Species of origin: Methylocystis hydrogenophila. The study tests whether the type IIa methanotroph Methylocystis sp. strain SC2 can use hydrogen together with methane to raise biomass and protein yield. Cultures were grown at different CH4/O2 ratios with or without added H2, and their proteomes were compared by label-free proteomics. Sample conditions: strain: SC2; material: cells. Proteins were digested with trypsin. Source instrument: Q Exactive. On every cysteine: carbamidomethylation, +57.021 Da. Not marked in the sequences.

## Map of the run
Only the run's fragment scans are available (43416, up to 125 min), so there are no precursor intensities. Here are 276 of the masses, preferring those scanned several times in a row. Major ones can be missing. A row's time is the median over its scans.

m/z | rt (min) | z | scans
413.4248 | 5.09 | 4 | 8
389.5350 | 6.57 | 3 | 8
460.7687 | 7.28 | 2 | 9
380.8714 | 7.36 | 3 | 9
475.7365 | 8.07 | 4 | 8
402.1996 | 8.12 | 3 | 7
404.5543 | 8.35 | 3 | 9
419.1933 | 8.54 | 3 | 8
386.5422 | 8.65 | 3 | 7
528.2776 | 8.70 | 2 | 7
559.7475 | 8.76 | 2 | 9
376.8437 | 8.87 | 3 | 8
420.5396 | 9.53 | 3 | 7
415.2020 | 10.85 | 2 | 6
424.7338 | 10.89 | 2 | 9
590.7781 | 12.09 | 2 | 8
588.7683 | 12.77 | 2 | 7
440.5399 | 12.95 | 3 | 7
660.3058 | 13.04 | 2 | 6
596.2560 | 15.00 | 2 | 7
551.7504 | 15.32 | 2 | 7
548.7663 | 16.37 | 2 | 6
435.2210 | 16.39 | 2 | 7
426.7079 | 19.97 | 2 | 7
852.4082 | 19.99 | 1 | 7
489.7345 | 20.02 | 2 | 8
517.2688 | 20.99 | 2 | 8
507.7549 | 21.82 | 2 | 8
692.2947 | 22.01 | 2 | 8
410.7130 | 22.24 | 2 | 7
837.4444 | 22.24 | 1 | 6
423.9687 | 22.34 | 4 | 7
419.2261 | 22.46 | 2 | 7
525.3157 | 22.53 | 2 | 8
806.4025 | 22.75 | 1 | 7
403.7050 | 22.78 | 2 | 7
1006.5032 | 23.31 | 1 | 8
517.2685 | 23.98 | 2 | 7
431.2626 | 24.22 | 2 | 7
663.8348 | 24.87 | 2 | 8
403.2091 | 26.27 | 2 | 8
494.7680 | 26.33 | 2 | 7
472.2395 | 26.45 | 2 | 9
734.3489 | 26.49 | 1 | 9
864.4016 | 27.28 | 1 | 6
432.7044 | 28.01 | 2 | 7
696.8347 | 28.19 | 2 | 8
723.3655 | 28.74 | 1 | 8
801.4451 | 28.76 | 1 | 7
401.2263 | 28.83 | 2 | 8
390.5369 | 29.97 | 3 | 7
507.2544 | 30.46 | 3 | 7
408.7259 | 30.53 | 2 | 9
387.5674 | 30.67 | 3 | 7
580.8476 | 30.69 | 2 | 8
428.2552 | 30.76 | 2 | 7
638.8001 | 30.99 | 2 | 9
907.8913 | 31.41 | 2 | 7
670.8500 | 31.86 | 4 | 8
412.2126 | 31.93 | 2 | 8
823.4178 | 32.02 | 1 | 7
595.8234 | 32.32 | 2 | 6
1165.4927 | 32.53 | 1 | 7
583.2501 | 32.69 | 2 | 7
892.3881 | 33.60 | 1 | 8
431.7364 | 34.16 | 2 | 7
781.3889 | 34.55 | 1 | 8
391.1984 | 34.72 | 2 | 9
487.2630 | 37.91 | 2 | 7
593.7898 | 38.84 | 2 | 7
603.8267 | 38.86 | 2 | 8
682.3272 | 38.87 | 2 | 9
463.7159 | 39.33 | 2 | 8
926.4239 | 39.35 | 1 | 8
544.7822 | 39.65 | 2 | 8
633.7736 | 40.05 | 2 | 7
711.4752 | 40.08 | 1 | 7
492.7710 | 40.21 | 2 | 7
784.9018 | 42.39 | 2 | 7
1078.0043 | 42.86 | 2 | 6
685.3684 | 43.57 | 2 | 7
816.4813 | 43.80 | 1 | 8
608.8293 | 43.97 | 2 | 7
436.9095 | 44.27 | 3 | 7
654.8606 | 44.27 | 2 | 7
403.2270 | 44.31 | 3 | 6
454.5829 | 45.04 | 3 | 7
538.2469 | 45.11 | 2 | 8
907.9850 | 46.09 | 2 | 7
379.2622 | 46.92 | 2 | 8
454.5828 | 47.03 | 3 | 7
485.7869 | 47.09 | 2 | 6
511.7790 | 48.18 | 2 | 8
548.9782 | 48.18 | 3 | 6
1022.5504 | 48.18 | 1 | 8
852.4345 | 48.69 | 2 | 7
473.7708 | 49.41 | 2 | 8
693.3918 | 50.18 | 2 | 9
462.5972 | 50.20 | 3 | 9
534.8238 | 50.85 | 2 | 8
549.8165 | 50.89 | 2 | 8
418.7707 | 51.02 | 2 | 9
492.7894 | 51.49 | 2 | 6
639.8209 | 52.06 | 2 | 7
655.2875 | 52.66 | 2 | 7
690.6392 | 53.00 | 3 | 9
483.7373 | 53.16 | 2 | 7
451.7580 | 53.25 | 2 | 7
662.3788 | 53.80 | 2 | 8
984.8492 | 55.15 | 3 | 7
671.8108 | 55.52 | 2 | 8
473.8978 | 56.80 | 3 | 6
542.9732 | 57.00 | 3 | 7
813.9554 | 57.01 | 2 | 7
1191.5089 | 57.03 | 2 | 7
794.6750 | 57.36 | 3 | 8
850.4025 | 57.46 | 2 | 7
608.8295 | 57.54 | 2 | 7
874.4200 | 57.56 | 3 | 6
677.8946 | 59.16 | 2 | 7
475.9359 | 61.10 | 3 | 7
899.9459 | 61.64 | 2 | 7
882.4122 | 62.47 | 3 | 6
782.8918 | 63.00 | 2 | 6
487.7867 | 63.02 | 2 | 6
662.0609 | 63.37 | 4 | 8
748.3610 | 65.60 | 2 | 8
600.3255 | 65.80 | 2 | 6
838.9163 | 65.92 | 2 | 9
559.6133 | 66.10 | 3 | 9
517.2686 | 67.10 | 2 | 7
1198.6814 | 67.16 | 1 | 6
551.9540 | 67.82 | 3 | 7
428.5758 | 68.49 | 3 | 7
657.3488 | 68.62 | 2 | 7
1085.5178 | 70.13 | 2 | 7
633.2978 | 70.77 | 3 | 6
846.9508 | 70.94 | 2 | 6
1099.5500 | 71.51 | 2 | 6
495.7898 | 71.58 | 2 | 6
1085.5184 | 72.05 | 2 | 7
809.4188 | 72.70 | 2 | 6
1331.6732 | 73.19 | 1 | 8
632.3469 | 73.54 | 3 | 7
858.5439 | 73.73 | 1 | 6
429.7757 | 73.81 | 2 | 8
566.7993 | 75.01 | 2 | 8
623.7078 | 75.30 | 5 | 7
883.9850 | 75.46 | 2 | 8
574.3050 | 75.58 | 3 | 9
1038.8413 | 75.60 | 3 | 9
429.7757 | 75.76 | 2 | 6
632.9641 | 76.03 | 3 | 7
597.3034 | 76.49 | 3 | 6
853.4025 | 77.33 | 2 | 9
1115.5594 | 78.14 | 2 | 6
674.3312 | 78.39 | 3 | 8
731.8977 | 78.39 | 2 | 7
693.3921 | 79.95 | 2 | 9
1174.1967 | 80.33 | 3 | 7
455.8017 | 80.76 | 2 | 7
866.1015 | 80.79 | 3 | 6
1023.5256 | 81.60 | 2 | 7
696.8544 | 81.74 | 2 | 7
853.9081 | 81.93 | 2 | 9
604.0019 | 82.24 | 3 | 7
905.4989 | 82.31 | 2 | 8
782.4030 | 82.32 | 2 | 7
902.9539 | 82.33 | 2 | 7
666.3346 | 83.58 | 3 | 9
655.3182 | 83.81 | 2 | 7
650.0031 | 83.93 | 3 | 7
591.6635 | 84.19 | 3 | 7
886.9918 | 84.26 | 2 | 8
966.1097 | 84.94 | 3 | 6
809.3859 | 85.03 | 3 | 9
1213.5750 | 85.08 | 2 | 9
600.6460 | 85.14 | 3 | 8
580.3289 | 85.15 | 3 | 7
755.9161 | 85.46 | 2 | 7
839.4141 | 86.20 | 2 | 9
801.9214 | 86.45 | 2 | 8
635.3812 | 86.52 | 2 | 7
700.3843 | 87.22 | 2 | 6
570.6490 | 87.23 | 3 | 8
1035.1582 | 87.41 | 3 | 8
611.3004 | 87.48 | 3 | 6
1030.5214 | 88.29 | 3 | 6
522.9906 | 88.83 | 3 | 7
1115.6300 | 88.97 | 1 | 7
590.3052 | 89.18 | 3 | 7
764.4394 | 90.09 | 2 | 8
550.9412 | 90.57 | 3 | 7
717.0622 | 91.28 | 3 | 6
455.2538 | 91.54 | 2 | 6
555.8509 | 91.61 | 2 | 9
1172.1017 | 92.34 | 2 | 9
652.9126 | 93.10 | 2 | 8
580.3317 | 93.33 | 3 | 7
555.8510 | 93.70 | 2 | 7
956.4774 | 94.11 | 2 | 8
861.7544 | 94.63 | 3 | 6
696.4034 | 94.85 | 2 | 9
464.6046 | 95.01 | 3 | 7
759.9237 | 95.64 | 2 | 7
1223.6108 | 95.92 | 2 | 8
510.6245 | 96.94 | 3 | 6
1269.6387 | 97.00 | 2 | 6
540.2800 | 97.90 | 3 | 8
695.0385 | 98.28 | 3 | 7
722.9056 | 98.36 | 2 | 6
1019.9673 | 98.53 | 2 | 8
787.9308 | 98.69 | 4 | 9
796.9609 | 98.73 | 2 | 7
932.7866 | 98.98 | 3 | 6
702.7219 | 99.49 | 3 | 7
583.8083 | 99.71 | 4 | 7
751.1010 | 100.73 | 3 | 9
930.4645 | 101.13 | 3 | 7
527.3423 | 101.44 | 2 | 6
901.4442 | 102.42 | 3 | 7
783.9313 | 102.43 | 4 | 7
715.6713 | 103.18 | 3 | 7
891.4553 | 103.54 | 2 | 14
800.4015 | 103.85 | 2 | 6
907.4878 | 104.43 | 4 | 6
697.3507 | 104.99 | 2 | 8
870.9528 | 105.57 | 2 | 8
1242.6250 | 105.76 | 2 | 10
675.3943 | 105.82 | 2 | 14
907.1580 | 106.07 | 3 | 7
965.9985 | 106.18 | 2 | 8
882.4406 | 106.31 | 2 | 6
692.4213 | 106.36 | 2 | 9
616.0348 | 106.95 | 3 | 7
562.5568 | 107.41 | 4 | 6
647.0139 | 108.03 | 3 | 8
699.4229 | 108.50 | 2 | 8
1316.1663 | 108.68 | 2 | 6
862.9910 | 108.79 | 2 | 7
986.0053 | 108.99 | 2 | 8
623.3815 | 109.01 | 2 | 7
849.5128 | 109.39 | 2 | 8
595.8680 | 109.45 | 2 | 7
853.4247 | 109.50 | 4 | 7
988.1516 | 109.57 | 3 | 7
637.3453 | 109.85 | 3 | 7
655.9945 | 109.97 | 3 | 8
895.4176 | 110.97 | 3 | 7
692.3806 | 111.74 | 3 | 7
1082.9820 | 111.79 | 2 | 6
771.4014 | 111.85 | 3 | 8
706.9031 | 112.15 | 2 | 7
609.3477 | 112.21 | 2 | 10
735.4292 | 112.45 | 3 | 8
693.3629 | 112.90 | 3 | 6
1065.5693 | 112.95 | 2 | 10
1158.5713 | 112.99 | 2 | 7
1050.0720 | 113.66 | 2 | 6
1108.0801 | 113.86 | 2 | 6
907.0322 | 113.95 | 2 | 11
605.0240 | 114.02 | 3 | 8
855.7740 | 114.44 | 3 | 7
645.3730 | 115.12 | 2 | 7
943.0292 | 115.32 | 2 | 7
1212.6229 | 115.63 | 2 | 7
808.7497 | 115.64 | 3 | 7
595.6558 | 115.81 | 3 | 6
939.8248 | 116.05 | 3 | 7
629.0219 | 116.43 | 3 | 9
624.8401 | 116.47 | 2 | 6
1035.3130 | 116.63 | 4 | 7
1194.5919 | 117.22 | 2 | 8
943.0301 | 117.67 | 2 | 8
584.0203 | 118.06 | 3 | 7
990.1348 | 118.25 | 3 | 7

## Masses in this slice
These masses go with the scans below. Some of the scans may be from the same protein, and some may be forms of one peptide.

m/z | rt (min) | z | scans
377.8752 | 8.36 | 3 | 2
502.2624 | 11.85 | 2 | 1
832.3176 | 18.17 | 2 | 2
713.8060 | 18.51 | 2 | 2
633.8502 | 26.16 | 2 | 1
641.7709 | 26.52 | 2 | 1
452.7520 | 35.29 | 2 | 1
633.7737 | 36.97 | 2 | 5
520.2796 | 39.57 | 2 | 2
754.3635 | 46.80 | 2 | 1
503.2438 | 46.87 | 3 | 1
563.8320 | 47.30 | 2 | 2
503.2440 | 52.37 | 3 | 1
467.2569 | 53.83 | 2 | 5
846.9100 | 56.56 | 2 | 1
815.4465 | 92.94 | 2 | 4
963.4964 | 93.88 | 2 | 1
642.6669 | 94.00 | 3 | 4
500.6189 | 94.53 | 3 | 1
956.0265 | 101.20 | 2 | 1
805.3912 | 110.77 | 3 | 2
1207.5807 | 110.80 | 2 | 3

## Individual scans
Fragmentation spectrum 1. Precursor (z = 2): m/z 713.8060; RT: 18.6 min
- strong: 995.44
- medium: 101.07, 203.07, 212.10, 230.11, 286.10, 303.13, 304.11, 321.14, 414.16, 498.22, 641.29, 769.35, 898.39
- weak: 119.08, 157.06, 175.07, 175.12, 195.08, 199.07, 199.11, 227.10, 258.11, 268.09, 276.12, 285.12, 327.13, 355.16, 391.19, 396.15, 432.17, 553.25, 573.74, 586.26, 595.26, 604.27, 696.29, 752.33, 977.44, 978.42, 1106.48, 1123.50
Best hit: SDTQPEQSYSER
How sure: high
Peak labels:
101.07 → imm Q
175.07 → a2
175.12 → y1
199.11 → internal PE-CO
203.07 → b2
212.10 → internal TQ-H2O
227.10 → internal PE
230.11 → internal TQ
258.11 → internal EQ
276.12 → a3
286.10 → b3-H2O
304.11 → b3
355.16 → internal QPE
391.19 → y3
414.16 → b4-H2O
432.17 → b4
498.22 → y8²⁺
553.25 → y9-H2O²⁺
604.27 → y10-NH3²⁺
641.29 → y5
752.33 → y6-NH3
769.35 → y6
898.39 → y7
977.44 → y8-H2O
978.42 → y8-NH3
995.44 → y8
1106.48 → y9-NH3
1123.50 → y9

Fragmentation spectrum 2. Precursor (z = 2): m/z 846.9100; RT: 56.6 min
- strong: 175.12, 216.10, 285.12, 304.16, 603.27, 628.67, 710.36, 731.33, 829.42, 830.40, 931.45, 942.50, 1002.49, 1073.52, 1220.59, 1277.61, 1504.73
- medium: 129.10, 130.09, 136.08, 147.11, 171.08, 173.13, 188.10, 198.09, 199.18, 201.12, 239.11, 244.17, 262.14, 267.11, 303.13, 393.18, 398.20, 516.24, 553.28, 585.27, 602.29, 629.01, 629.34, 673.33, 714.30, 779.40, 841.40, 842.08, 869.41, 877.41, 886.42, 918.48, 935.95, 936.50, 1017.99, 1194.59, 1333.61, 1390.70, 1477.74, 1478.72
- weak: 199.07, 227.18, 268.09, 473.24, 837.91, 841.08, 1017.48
Best hit: NTSIGFAATVQSPDER
How sure: high
Peak labels:
173.13 → internal SI-CO
175.12 → y1
188.10 → a2
198.09 → b2-H2O
199.07 → b2-NH3
201.12 → internal SI
216.10 → b2
285.12 → b3-H2O
303.13 → b3
304.16 → y2
398.20 → b4-H2O
473.24 → b5
516.24 → y4
602.29 → b6-H2O
603.27 → y5
673.33 → b7-H2O
714.30 → y6-NH3
731.33 → y6
830.40 → y7
837.91 → prec-H2O²⁺
931.45 → y8
1002.49 → y9
1073.52 → y10
1220.59 → y11
1277.61 → y12
1390.70 → y13

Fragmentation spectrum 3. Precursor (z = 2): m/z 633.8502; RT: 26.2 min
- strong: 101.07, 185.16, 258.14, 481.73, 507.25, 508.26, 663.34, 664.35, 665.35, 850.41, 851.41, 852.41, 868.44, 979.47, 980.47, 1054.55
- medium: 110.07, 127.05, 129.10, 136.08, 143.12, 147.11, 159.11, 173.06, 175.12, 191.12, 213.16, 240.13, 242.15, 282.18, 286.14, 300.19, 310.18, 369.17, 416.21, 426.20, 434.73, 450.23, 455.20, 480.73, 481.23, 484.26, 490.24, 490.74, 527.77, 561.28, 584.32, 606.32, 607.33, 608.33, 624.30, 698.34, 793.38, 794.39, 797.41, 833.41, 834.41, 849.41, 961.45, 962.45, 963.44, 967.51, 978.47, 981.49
Best hit: VLSVAVHNHYK
How sure: high
Peak labels:
110.07 → imm H
129.10 → y1-H2O
136.08 → imm Y
147.11 → y1
185.16 → a2
213.16 → b2
240.13 → internal SVA-H2O
258.14 → internal SVA
282.18 → b3-H2O
300.19 → b3
310.18 → y2
434.73 → y7²⁺
484.26 → y8²⁺
527.77 → y9²⁺
561.28 → y4
584.32 → y10²⁺
698.34 → y5
797.41 → y6
851.41 → y7-NH3
852.41 → y7-NH3 M+1
868.44 → y7
967.51 → y8
1054.55 → y9

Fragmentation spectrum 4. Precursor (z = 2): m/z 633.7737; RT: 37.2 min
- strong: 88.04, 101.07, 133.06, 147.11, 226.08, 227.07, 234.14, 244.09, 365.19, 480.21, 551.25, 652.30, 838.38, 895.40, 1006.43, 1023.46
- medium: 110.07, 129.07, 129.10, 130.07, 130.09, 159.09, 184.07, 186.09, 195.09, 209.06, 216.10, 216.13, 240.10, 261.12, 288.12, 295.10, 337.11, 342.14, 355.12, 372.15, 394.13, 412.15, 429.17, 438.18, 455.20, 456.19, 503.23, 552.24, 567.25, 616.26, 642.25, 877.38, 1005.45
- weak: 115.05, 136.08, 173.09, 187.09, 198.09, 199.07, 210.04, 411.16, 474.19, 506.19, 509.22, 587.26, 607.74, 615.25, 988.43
Best hit: DQQGWTADMSK
How sure: high
Peak labels:
88.04 → a1
101.07 → imm Q
129.10 → y1-H2O
130.09 → y1-NH3
147.11 → y1
159.09 → imm W
173.09 → internal TA
186.09 → internal QG
216.10 → a2
216.13 → y2-H2O
226.08 → b2-H2O
227.07 → b2-NH3
234.14 → y2
244.09 → b2
288.12 → internal TAD
355.12 → b3-NH3
365.19 → y3
372.15 → b3
411.16 → b4-H2O
412.15 → b4-NH3
429.17 → b4
474.19 → internal WTAD
480.21 → y4
503.23 → y9-H2O²⁺
551.25 → y5
587.26 → a5
615.25 → b5
652.30 → y6
838.38 → y7
877.38 → y8-H2O
895.40 → y8
1005.45 → y9-H2O
1006.43 → y9-NH3
1023.46 → y9

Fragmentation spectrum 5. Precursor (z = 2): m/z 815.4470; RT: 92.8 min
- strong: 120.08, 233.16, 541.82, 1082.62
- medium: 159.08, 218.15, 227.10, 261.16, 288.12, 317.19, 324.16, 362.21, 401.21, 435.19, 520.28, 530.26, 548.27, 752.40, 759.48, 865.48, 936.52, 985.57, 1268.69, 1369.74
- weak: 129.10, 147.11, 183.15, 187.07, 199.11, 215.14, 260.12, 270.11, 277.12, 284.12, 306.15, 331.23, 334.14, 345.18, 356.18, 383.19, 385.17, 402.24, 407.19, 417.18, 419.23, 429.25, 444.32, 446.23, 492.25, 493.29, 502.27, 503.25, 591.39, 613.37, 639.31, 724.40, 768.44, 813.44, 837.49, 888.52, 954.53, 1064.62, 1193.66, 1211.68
Best hit: FLTGEPPEPAFLIAK
How sure: high
Peak labels:
120.08 → imm F
129.10 → y1-H2O
147.11 → y1
159.08 → internal TG
187.07 → internal GE
199.11 → internal EP-CO
215.14 → internal LT
218.15 → y2
227.10 → internal EP
233.16 → a2
261.16 → b2
270.11 → internal TGE-H2O
284.12 → internal GEP
288.12 → internal TGE
306.15 → internal EPP-H2O
324.16 → internal EPP
331.23 → y3
362.21 → b3
385.17 → internal TGEP
419.23 → b4
429.25 → internal PAFL
444.32 → y4
492.25 → internal PPEPA
493.29 → y9²⁺
520.28 → a5
530.26 → b5-H2O
541.82 → y10²⁺
548.27 → b5
591.39 → y5
613.37 → internal PAFLIA
639.31 → internal PPEPAF
759.48 → y7
888.52 → y8
985.57 → y9
1064.62 → y10-H2O
1082.62 → y10
1193.66 → y11-H2O
1268.69 → y12
1369.74 → y13

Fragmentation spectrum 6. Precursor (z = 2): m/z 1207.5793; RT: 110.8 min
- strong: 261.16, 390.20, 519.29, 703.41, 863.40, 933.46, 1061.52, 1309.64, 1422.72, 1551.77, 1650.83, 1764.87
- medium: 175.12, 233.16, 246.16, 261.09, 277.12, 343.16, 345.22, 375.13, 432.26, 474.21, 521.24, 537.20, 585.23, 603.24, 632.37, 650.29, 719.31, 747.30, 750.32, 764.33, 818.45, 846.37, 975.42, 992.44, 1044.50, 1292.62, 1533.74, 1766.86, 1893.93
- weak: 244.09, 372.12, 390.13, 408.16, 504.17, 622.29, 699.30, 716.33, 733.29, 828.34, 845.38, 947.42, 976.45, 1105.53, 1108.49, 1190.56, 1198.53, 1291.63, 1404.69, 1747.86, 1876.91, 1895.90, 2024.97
Best hit: LFEMENVELTFQDDALSSVAR
How sure: high
Peak labels:
175.12 → y1
233.16 → a2
244.09 → internal EN
246.16 → y2
261.09 → internal EM
261.16 → b2
277.12 → internal FE
343.16 → internal ENV
345.22 → y3
372.12 → internal EME-H2O
375.13 → internal MEN
390.13 → internal EME
390.20 → b3
408.16 → internal FEM
432.26 → y4
504.17 → internal EMEN
519.29 → y5
521.24 → b4
537.20 → internal FEME
622.29 → a5
632.37 → y6
650.29 → b5
703.41 → y7
747.30 → b6-NH3
764.33 → b6
845.38 → b7-H2O
846.37 → b7-NH3
863.40 → b7
933.46 → y9
975.42 → b8-NH3
992.44 → b8
1044.50 → y10-NH3
1061.52 → y10
1105.53 → b9
1291.63 → y12-H2O
1292.62 → y12-NH3
1309.64 → y12
1422.72 → y13
1533.74 → y14-H2O
1551.77 → y14
1650.83 → y15
1747.86 → y16-NH3
1764.87 → y16
1893.93 → y17
2024.97 → y18

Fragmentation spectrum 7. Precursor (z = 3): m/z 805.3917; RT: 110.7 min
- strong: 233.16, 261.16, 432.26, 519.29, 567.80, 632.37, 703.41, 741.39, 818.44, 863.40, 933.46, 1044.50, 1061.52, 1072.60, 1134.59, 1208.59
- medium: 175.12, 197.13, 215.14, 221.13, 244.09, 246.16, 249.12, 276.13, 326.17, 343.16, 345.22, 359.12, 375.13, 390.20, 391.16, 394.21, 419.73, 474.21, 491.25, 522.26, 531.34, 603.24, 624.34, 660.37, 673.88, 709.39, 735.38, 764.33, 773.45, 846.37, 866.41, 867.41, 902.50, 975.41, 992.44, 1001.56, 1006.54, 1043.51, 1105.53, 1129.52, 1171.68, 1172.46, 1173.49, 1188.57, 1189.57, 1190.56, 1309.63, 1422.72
Same neutral mass as scan 6, in a different charge state and at about the same time. Recurring here: that scan's y4, y5, y6, y7, y9, y10, y12 and y13.
Best hit: LFEMENVELTFQDDALSSVAR
How sure: high
Peak labels:
175.12 → y1
197.13 → internal LT-H2O
215.14 → internal LT
221.13 → internal TF-CO
233.16 → a2
244.09 → internal EN
246.16 → y2
249.12 → internal TF
261.16 → b2
276.13 → internal FQ
343.16 → internal ENV
345.22 → y3
359.12 → internal QDD
375.13 → internal MEN
390.20 → b3
391.16 → internal FQD
432.26 → y4
519.29 → y5
522.26 → y10-H2O²⁺
632.37 → y6
703.41 → y7
764.33 → b6
818.44 → y8
846.37 → b7-NH3
863.40 → b7
933.46 → y9
975.41 → b8-NH3
992.44 → b8
1043.51 → y10-H2O
1044.50 → y10-NH3
1061.52 → y10
1105.53 → b9
1188.57 → b10-H2O
1189.57 → b10-H2O M+1
1190.56 → b10-H2O M+2
1208.59 → y11
1309.63 → y12
1422.72 → y13

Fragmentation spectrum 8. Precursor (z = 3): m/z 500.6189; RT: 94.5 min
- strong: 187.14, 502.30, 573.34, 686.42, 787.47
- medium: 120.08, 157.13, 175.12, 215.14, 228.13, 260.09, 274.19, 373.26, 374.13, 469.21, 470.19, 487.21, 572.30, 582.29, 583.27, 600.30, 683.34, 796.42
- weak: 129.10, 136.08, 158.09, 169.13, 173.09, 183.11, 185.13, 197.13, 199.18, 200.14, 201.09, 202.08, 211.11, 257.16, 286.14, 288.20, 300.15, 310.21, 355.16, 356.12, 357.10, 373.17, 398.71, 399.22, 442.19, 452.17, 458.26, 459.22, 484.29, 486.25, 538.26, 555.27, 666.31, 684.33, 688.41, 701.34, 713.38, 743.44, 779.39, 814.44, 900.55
Best hit: INSGDLITIAEVVR
How sure: high
Peak labels:
157.13 → internal IA-CO
158.09 → y1-NH3
173.09 → internal AE-CO
175.12 → y1
185.13 → internal IA
187.14 → internal IT-CO
197.13 → internal IT-H2O
200.14 → a2
201.09 → internal AE
202.08 → internal NS
211.11 → b2-NH3
215.14 → internal IT
228.13 → b2
257.16 → y2-NH3
260.09 → internal SGD
274.19 → y2
286.14 → internal GDL
300.15 → internal AEV
355.16 → b4-NH3
373.17 → internal SGDL
373.26 → y3
374.13 → internal NSGD
399.22 → internal GDLI
459.22 → a5
469.21 → b5-H2O
470.19 → b5-NH3
484.29 → y4-H2O
487.21 → b5
502.30 → y4
572.30 → a6
573.34 → y5
582.29 → b6-H2O
583.27 → b6-NH3
600.30 → b6
686.42 → y6
713.38 → b7
787.47 → y7
796.42 → b8-H2O
814.44 → b8
900.55 → y8

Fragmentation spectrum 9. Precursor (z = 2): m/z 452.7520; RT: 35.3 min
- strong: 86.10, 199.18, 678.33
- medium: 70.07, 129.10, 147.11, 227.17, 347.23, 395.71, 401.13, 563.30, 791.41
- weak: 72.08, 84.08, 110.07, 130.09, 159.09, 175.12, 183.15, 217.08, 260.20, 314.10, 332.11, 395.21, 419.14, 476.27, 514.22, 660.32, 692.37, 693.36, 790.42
Best hit: LIDSESLK
How sure: high
Peak labels:
84.08 → imm K-NH3
86.10 → imm L/I
129.10 → y1-H2O
130.09 → y1-NH3
147.11 → y1
199.18 → a2
217.08 → internal SE
227.17 → b2
260.20 → y2
314.10 → internal DSE-H2O
332.11 → internal DSE
347.23 → y3
419.14 → internal DSES
476.27 → y4
563.30 → y5
660.32 → y6-H2O
678.33 → y6
791.41 → y7

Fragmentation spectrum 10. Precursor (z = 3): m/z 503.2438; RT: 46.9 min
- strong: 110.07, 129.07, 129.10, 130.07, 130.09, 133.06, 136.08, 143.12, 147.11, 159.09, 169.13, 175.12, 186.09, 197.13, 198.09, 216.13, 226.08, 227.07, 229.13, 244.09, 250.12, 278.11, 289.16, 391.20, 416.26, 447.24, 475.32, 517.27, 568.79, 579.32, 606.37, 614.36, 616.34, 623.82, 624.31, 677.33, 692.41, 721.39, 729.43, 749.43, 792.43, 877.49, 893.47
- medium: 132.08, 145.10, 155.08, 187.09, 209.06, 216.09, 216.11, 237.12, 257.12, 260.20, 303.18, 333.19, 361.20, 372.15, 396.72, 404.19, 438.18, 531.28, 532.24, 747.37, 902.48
Compared with scan 4, the neutral mass is about 241.18 Da heavier. The peaks in common include that scan's b2, b3 and y1. Shifted by that mass: scan 4's y2 to 475.32 (y4 here), y3 to 606.37 (y5 here), y4 to 721.39 (y6 here), y5 to 792.43 (y7 here), y6 to 893.47 (y8 here).
Best hit: DQQGWTADMSKIK
How sure: high
Peak labels:
129.10 → y1-H2O
130.09 → y1-NH3
147.11 → y1
159.09 → imm W
216.09 → a2
226.08 → b2-H2O
227.07 → b2-NH3
244.09 → b2
260.20 → y2
361.20 → y6²⁺
372.15 → b3
396.72 → y7²⁺
447.24 → y8²⁺
475.32 → y4
531.28 → y9-H2O²⁺
568.79 → y10²⁺
606.37 → y5
623.82 → y11-H2O²⁺
624.31 → y11-NH3²⁺
721.39 → y6
792.43 → y7
893.47 → y8

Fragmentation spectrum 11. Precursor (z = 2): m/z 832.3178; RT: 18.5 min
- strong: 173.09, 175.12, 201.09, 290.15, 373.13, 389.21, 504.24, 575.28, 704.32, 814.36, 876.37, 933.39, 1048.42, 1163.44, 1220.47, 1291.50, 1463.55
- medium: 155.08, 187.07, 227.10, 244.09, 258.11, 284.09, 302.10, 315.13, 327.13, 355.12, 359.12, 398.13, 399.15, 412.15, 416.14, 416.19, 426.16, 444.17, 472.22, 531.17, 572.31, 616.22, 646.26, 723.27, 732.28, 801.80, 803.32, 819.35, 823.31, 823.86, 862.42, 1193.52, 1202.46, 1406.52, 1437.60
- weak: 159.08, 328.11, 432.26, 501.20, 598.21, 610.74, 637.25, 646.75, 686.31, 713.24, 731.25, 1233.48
Best hit: AEGDAGDDGGDEADVDR
How sure: high
Peak labels:
159.08 → internal EG-CO
173.09 → a2
175.12 → y1
187.07 → internal EG
201.09 → b2
244.09 → internal GDA
258.11 → b3
284.09 → internal EGD-H2O
290.15 → y2
302.10 → internal EGD
355.12 → b4-H2O
359.12 → internal DAGD
373.13 → b4
389.21 → y3
426.16 → b5-H2O
444.17 → b5
501.20 → b6
504.24 → y4
575.28 → y5
598.21 → b7-H2O
610.74 → y12²⁺
616.22 → b7
637.25 → y13-H2O²⁺
646.26 → y13²⁺
686.31 → y6-H2O
704.32 → y6
713.24 → b8-H2O
723.27 → y15-H2O²⁺
731.25 → b8
732.28 → y15²⁺
819.35 → y7
823.31 → prec-H2O²⁺
876.37 → y8
933.39 → y9
1048.42 → y10
1163.44 → y11
1202.46 → y12-H2O
1220.47 → y12
1291.50 → y13
1406.52 → y14
1463.55 → y15

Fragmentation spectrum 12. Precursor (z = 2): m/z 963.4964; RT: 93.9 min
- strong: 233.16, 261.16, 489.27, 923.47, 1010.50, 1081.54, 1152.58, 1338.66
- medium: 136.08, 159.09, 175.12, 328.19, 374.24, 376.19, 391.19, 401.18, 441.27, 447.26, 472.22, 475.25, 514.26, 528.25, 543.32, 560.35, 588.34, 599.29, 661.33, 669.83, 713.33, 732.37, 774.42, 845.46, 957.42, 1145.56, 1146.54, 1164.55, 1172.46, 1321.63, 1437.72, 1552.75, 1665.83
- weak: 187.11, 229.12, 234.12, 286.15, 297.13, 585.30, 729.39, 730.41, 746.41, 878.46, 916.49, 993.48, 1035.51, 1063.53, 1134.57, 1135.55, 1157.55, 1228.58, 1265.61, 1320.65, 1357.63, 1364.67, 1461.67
Best hit: LFLDVWAASPINAHTDR
How sure: high
Peak labels:
159.09 → imm W
175.12 → y1
229.12 → internal LD
233.16 → a2
261.16 → b2
286.15 → internal VW
328.19 → internal LDV
374.24 → b3
376.19 → internal FLD
391.19 → y3
401.18 → internal DVW
472.22 → internal DVWA
475.25 → internal FLDV
489.27 → b4
514.26 → internal LDVW
528.25 → y4
560.35 → a5
588.34 → b5
599.29 → y5
669.83 → y12²⁺
713.33 → y6
774.42 → b6
845.46 → b7
916.49 → b8
923.47 → y8
993.48 → y9-NH3
1010.50 → y9
1063.53 → y10-H2O
1081.54 → y10
1134.57 → y11-H2O
1135.55 → y11-NH3
1152.58 → y11
1320.65 → y12-H2O
1321.63 → y12-NH3
1338.66 → y12
1437.72 → y13
1552.75 → y14
1665.83 → y15

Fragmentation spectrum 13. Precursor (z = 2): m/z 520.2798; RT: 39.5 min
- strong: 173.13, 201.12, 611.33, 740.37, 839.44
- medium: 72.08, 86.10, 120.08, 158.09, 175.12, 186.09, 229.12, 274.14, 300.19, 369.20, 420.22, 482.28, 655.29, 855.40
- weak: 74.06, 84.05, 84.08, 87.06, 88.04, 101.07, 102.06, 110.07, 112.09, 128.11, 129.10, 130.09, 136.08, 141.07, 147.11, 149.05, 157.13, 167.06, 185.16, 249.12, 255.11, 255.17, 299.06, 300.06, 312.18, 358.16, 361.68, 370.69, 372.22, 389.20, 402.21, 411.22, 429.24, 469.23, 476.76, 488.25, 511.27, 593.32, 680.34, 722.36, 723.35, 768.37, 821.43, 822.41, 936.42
Best hit: SIVEELGHR
How sure: high
Peak labels:
72.08 → imm V
84.05 → imm E-H2O
86.10 → imm L/I
102.06 → imm E
110.07 → imm H
112.09 → imm R-NH3
158.09 → y1-NH3
173.13 → a2
175.12 → y1
201.12 → b2
229.12 → internal VE
300.19 → b3
312.18 → y2
358.16 → internal VEE
361.68 → y6-H2O²⁺
369.20 → y3
370.69 → y6²⁺
411.22 → b4-H2O
420.22 → y7²⁺
429.24 → b4
476.76 → y8²⁺
482.28 → y4
511.27 → prec-H2O²⁺
593.32 → y5-H2O
611.33 → y5
722.36 → y6-H2O
740.37 → y6
821.43 → y7-H2O
822.41 → y7-NH3
839.44 → y7

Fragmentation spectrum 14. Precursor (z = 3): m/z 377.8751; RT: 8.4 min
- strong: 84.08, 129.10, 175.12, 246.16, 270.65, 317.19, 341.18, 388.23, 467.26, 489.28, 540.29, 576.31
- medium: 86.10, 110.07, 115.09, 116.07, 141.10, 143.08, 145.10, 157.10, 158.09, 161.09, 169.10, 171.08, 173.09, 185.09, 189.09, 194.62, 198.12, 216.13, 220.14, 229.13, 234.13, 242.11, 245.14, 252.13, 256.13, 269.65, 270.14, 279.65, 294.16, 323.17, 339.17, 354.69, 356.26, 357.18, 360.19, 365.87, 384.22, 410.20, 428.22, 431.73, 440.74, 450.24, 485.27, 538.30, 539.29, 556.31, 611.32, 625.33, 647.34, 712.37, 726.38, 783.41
Best hit: KSPATASTAAAR
How sure: high
Peak labels:
84.08 → imm K-NH3
115.09 → internal AA-CO
141.10 → internal PA-CO
143.08 → internal AA
145.10 → internal AT-CO
157.10 → b3²⁺
158.09 → y1-NH3
161.09 → internal ST-CO
169.10 → internal PA
171.08 → internal ST-H2O
173.09 → internal AT
175.12 → y1
185.09 → internal SP
189.09 → internal ST
194.62 → y4²⁺
198.12 → b2-H2O
216.13 → b2
229.13 → y2-NH3
234.13 → b5-H2O²⁺
245.14 → y5²⁺
246.16 → y2
256.13 → internal SPA
269.65 → b6-H2O²⁺
270.14 → b6-NH3²⁺
279.65 → y6-H2O²⁺
317.19 → y3
341.18 → internal PATA
357.18 → internal SPAT
384.22 → b4
388.23 → y4
428.22 → internal PATAS
450.24 → y10-NH3²⁺
467.26 → b5-H2O
485.27 → b5
489.28 → y5
538.30 → b6-H2O
539.29 → b6-NH3
556.31 → b6
576.31 → y6
625.33 → b7-H2O
647.34 → y7
726.38 → b8-H2O

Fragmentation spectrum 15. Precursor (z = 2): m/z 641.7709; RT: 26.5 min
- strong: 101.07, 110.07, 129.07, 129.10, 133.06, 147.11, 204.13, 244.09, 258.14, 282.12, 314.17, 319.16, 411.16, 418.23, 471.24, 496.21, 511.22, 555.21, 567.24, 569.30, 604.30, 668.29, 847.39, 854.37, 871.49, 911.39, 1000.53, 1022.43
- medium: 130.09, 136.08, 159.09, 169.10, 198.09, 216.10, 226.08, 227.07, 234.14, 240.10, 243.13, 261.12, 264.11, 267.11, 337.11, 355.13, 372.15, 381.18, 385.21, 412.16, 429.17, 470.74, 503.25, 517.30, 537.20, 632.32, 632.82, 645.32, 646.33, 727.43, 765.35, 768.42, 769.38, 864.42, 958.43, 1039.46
Compared with scan 4, this peptide measures about 15.99 Da heavier. The peaks in common include scan 4's b2, b3, b4, y1 and y2. Moved by the same mass: that scan's y3 to 381.18, y4 to 496.21, y5 to 567.24, y6 to 668.29, y7 to 854.37.
Best hit: DQQGWTADM[Oxidation]SK
How sure: high
Peak labels:
101.07 → imm Q
129.10 → y1-H2O
130.09 → y1-NH3
147.11 → y1
159.09 → imm W
216.10 → a2
226.08 → b2-H2O
227.07 → b2-NH3
234.14 → y2
244.09 → b2
355.13 → b3-NH3
372.15 → b3
381.18 → y3
411.16 → b4-H2O
429.17 → b4
496.21 → y4
503.25 → y5-CH4SO
511.22 → y9-H2O²⁺
567.24 → y5
604.30 → y6-CH4SO
668.29 → y6
847.39 → y8-CH4SO
854.37 → y7
911.39 → y8
1022.43 → y9-NH3
1039.46 → y9

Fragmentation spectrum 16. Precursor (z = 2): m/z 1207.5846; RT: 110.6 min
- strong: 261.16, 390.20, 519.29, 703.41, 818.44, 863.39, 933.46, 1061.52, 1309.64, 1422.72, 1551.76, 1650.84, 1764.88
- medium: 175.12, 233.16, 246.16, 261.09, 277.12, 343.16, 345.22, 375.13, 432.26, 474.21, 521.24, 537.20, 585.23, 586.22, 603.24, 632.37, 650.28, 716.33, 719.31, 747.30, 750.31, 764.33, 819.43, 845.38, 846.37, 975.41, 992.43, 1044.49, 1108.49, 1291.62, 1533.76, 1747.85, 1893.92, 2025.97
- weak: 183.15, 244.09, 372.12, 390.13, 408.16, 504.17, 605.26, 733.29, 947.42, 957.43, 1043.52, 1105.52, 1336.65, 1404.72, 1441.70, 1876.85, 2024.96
The same neutral mass as scan 7, in a different charge state and at about the same time. Recurring here: scan 7's y5, y6, y7, y8, y9, y10, y12 and y13.
Best hit: LFEMENVELTFQDDALSSVAR
How sure: high
Peak labels:
175.12 → y1
233.16 → a2
244.09 → internal EN
246.16 → y2
261.09 → internal EM
261.16 → b2
277.12 → internal FE
343.16 → internal ENV
345.22 → y3
372.12 → internal EME-H2O
375.13 → internal MEN
390.13 → internal EME
390.20 → b3
408.16 → internal FEM
432.26 → y4
504.17 → internal EMEN
519.29 → y5
521.24 → b4
537.20 → internal FEME
632.37 → y6
650.28 → b5
703.41 → y7
747.30 → b6-NH3
764.33 → b6
818.44 → y8
845.38 → b7-H2O
846.37 → b7-NH3
863.39 → b7
933.46 → y9
975.41 → b8-NH3
992.43 → b8
1043.52 → y10-H2O
1044.49 → y10-NH3
1061.52 → y10
1105.52 → b9
1291.62 → y12-H2O
1309.64 → y12
1404.72 → y13-H2O
1422.72 → y13
1533.76 → y14-H2O
1551.76 → y14
1650.84 → y15
1747.85 → y16-NH3
1764.88 → y16
1893.92 → y17
2024.96 → y18
2025.97 → y18 M+1

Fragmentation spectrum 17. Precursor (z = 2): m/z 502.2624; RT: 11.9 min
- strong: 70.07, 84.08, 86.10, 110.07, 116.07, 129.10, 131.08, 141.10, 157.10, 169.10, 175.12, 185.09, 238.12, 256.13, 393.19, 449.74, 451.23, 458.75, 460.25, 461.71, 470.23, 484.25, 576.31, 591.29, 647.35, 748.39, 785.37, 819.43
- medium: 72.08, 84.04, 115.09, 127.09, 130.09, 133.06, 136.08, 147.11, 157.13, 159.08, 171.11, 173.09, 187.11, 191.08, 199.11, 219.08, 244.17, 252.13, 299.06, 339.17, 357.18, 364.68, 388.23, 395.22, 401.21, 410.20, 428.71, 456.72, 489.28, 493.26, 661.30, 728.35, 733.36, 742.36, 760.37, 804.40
Compared with scan 14, this peptide measures about 128.09 Da lighter. Recurring here: that scan's y1, y4, y5, y6 and y7. Moved by the same mass: that scan's b4 to 256.13 (b3 here), b5 to 357.18 (b4 here).
Best hit: SPATASTAAAR
How sure: high
Peak labels:
70.07 → imm P
131.08 → internal AS-CO
141.10 → internal PA-CO
157.10 → a2
159.08 → internal AS
169.10 → internal PA
173.09 → internal AT
175.12 → y1
185.09 → b2
238.12 → b3-H2O
256.13 → b3
339.17 → b4-H2O
357.18 → b4
388.23 → y4
401.21 → y9-H2O²⁺
410.20 → b5-H2O
449.74 → y10-H2O²⁺
458.75 → y10²⁺
489.28 → y5
493.26 → prec-H2O²⁺
576.31 → y6
647.35 → y7
748.39 → y8
819.43 → y9

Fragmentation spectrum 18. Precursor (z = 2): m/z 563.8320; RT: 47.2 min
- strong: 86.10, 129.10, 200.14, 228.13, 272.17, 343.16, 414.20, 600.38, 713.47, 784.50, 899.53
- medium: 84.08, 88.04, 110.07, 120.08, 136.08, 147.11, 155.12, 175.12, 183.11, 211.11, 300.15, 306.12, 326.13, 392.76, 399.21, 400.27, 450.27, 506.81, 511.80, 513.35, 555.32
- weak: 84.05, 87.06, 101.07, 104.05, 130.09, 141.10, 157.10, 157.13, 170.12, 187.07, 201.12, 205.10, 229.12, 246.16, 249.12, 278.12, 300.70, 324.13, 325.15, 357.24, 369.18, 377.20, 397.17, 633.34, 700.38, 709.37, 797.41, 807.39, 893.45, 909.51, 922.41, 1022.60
Best hit: NLDAISLKPR
How sure: high
Peak labels:
84.08 → imm K-NH3
86.10 → imm L/I
87.06 → a1
88.04 → imm D
175.12 → y1
183.11 → internal IS-H2O
187.07 → internal DA
200.14 → a2
201.12 → internal IS
211.11 → b2-NH3
228.13 → b2
229.12 → internal LD
272.17 → y2
300.15 → internal LDA
300.70 → y5²⁺
325.15 → b3-H2O
326.13 → b3-NH3
343.16 → b3
357.24 → y6²⁺
392.76 → y7²⁺
397.17 → b4-NH3
400.27 → y3
414.20 → b4
450.27 → y8²⁺
506.81 → y9²⁺
513.35 → y4
555.32 → prec-NH3²⁺
600.38 → y5
713.47 → y6
784.50 → y7
899.53 → y8

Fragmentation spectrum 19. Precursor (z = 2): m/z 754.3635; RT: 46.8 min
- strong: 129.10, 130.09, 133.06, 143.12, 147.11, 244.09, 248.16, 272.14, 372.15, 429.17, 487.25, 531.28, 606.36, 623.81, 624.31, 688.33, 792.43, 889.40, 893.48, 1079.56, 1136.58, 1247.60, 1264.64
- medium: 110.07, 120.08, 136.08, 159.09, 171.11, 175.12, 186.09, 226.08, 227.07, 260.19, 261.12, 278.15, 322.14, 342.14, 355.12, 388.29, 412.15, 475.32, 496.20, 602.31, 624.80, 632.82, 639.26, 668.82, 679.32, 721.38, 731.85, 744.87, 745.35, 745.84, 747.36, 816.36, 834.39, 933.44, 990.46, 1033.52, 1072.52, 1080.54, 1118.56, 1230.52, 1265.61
The same neutral mass as scan 10, in a different charge state and at about the same time. Recurring here: that scan's b2, b3, y1, y2, y4, y5, y7 and y8.
Best hit: DQQGWTADMSKIK
How sure: high
Peak labels:
129.10 → y1-H2O
130.09 → y1-NH3
147.11 → y1
159.09 → imm W
186.09 → internal QG
226.08 → b2-H2O
227.07 → b2-NH3
244.09 → b2
260.19 → y2
355.12 → b3-NH3
372.15 → b3
388.29 → y3
412.15 → b4-NH3
429.17 → b4
475.32 → y4
531.28 → y9-H2O²⁺
606.36 → y5
623.81 → y11-H2O²⁺
624.31 → y11-NH3²⁺
632.82 → y11²⁺
688.33 → y12-NH3²⁺
745.35 → prec-H2O²⁺
745.84 → prec-NH3²⁺
792.43 → y7
893.48 → y8
1079.56 → y9
1118.56 → y10-H2O
1136.58 → y10
1230.52 → b11-H2O
1247.60 → y11-NH3
1264.64 → y11

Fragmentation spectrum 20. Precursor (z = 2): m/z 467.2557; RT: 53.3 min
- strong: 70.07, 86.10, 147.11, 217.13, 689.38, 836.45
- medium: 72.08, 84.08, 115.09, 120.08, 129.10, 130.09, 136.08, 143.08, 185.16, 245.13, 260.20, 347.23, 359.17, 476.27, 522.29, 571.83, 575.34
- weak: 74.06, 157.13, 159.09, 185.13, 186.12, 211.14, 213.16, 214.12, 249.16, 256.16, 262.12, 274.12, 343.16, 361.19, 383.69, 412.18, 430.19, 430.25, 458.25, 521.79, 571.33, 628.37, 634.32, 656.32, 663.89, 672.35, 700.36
Best hit: PFNVESLK
How sure: high
Peak labels:
70.07 → imm P
72.08 → imm V
84.08 → imm K-NH3
86.10 → imm L/I
120.08 → imm F
129.10 → y1-H2O
130.09 → y1-NH3
147.11 → y1
186.12 → internal NV-CO
214.12 → internal NV
217.13 → a2
245.13 → b2
260.20 → y2
262.12 → internal FN
343.16 → internal NVE
347.23 → y3
359.17 → b3
361.19 → internal FNV
430.19 → internal NVES
458.25 → prec-H2O²⁺
476.27 → y4
575.34 → y5
672.35 → y6-NH3
689.38 → y6
836.45 → y7

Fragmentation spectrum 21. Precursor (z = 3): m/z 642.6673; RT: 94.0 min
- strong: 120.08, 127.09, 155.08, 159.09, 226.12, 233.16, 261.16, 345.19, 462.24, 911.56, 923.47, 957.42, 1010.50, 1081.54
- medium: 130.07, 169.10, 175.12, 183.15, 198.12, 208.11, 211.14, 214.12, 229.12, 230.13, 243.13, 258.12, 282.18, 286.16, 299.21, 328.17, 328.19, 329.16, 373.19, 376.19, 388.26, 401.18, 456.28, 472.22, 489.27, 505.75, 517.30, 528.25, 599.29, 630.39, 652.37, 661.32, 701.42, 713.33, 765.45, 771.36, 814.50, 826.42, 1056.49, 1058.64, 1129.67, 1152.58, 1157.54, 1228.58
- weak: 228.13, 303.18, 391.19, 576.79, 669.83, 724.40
The same neutral mass as scan 12, at another charge and at about the same time. The peaks in common include scan 12's y4, y5, y6, y8, y9, y10, y11 and y12²⁺.
Best hit: LFLDVWAASPINAHTDR
How sure: high
Peak labels:
120.08 → imm F
159.09 → imm W
175.12 → y1
183.15 → internal PI-CO
211.14 → internal PI
228.13 → internal IN
229.12 → internal LD
230.13 → internal WA-CO
233.16 → a2
258.12 → internal WA
261.16 → b2
286.16 → internal VW
329.16 → internal WAA
373.19 → y3-H2O
376.19 → internal FLD
391.19 → y3
401.18 → internal DVW
462.24 → y8²⁺
472.22 → internal DVWA
489.27 → b4
505.75 → y9²⁺
528.25 → y4
576.79 → y11²⁺
599.29 → y5
661.32 → y12-NH3²⁺
669.83 → y12²⁺
713.33 → y6
826.42 → y7
923.47 → y8
1010.50 → y9
1081.54 → y10
1152.58 → y11

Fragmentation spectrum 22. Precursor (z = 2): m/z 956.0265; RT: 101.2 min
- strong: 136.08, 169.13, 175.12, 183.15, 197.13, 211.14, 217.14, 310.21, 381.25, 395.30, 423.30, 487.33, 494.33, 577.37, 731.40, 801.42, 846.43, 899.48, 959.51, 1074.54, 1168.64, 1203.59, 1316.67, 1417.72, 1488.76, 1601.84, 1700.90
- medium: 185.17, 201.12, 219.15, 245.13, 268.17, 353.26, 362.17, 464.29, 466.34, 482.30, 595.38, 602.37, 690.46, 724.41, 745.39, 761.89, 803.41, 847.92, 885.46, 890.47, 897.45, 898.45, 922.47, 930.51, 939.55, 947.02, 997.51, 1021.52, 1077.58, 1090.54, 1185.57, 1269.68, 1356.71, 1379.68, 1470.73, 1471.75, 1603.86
Best hit: LPVIATLEDLDEDALKR
How sure: high
Peak labels:
169.13 → internal PV-CO
175.12 → y1
183.15 → a2
197.13 → internal PV
211.14 → b2
310.21 → b3
381.25 → internal PVIA
395.30 → a4
423.30 → b4
466.34 → a5
482.30 → internal PVIAT
487.33 → y4
494.33 → b5
577.37 → b6-H2O
595.38 → b6
602.37 → y5
690.46 → b7-H2O
731.40 → y6
801.42 → y14²⁺
846.43 → y7
890.47 → y16-H2O²⁺
899.48 → y16²⁺
947.02 → prec-H2O²⁺
959.51 → y8
1074.54 → y9
1185.57 → y10-H2O
1203.59 → y10
1316.67 → y11
1417.72 → y12
1470.73 → y13-H2O
1471.75 → y13-H2O M+1
1488.76 → y13
1601.84 → y14
1700.90 → y15

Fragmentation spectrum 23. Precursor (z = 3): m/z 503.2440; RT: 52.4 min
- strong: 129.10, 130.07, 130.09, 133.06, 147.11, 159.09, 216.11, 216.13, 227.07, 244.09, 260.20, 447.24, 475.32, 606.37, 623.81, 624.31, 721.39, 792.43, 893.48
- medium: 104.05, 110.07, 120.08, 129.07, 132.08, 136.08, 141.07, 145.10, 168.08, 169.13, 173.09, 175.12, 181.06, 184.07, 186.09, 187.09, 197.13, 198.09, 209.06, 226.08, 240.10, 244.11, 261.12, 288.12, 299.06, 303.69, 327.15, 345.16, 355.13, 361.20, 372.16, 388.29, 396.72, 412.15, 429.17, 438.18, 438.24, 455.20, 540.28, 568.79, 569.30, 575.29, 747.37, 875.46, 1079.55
Same precursor as scan 10, but 5 min later. Shared peaks include scan 10's y5, y6, y6²⁺, y7, y7²⁺, y8, y8²⁺ and y10²⁺.
Best hit: DQQGWTADMSKIK
How sure: high
Peak labels:
104.05 → imm M
129.10 → y1-H2O
130.09 → y1-NH3
145.10 → internal TA-CO
147.11 → y1
159.09 → imm W
173.09 → internal TA
186.09 → internal QG
216.13 → internal SK
226.08 → b2-H2O
227.07 → b2-NH3
244.09 → b2
260.20 → y2
303.69 → y5²⁺
327.15 → internal GWT-H2O
345.16 → internal GWT
361.20 → y6²⁺
388.29 → y3
396.72 → y7²⁺
412.15 → b4-NH3
429.17 → b4
438.24 → y8-H2O²⁺
447.24 → y8²⁺
475.32 → y4
540.28 → y9²⁺
568.79 → y10²⁺
606.37 → y5
623.81 → y11-H2O²⁺
624.31 → y11-NH3²⁺
721.39 → y6
792.43 → y7
875.46 → y8-H2O
893.48 → y8
1079.55 → y9

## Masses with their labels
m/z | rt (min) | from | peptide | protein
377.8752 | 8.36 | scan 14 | KSPATASTAAAR | CarD family transcriptional regulator (A0ABX6EKW8)
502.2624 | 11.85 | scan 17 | SPATASTAAAR | CarD family transcriptional regulator (A0ABX6EKW8)
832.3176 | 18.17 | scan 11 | AEGDAGDDGGDEADVDR | CarD family transcriptional regulator (A0ABX6EKW8)
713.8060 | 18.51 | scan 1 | SDTQPEQSYSER | CarD family transcriptional regulator (A0ABX6EKW8)
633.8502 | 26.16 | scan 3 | VLSVAVHNHYK | clpX
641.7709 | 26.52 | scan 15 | DQQGWTADM[Oxidation]SK | Uncharacterized protein (A0ABX6EHM9)
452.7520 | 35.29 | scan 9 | LIDSESLK | CarD family transcriptional regulator (A0ABX6EKW8)
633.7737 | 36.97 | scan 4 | DQQGWTADMSK | Uncharacterized protein (A0ABX6EHM9)
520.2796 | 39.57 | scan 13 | SIVEELGHR | Response regulator (A0ABX6EHM1)
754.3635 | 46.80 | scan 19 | DQQGWTADMSKIK | Uncharacterized protein (A0ABX6EHM9)
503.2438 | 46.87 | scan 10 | DQQGWTADMSKIK | Uncharacterized protein (A0ABX6EHM9)
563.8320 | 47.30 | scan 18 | NLDAISLKPR | Response regulator (A0ABX6EHM1)
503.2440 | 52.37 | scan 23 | DQQGWTADMSKIK | Uncharacterized protein (A0ABX6EHM9)
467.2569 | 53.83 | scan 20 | PFNVESLK | Response regulator (A0ABX6EHM1)
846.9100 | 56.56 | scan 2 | NTSIGFAATVQSPDER | clpX
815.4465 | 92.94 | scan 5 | FLTGEPPEPAFLIAK | Response regulator (A0ABX6EHM1)
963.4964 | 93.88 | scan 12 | LFLDVWAASPINAHTDR | Response regulator (A0ABX6EHM1)
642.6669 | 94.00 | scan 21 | LFLDVWAASPINAHTDR | Response regulator (A0ABX6EHM1)
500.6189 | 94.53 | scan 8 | INSGDLITIAEVVR | CarD family transcriptional regulator (A0ABX6EKW8)
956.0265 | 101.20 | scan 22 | LPVIATLEDLDEDALKR | clpX
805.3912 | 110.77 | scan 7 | LFEMENVELTFQDDALSSVAR | clpX
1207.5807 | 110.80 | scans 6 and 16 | LFEMENVELTFQDDALSSVAR | clpX

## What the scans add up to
- Scans 1, 8, 9, 11, 14 and 17: 6 peptides of CarD family transcriptional regulator (F7D13_16135, A0ABX6EKW8, Methylocystis rosea). These scans cover residues 31-42, 397-410, 415-426, 446-453 and 469-485 of its 487 residues.
- Scans 2, 3, 6, 7, 16 and 22: 4 peptides of ATP-dependent Clp protease ATP-binding subunit ClpX (clpX, A0A3G8M7D3, Methylocystis rosea). These scans cover residues 86-96, 263-278, 305-321 and 337-357 of its 421 residues.
- Scans 4, 10, 15, 19 and 23: 2 peptides of Uncharacterized protein (F7D13_09185, A0ABX6EHM9, Methylocystis rosea). These scans cover residues 62-74 of its 93 residues.
- Scans 5, 12, 13, 18, 20 and 21: 5 peptides of Response regulator (F7D13_09570, A0ABX6EHM1, Methylocystis rosea). These scans cover residues 59-75, 86-95, 156-164 and 224-246 of its 271 residues.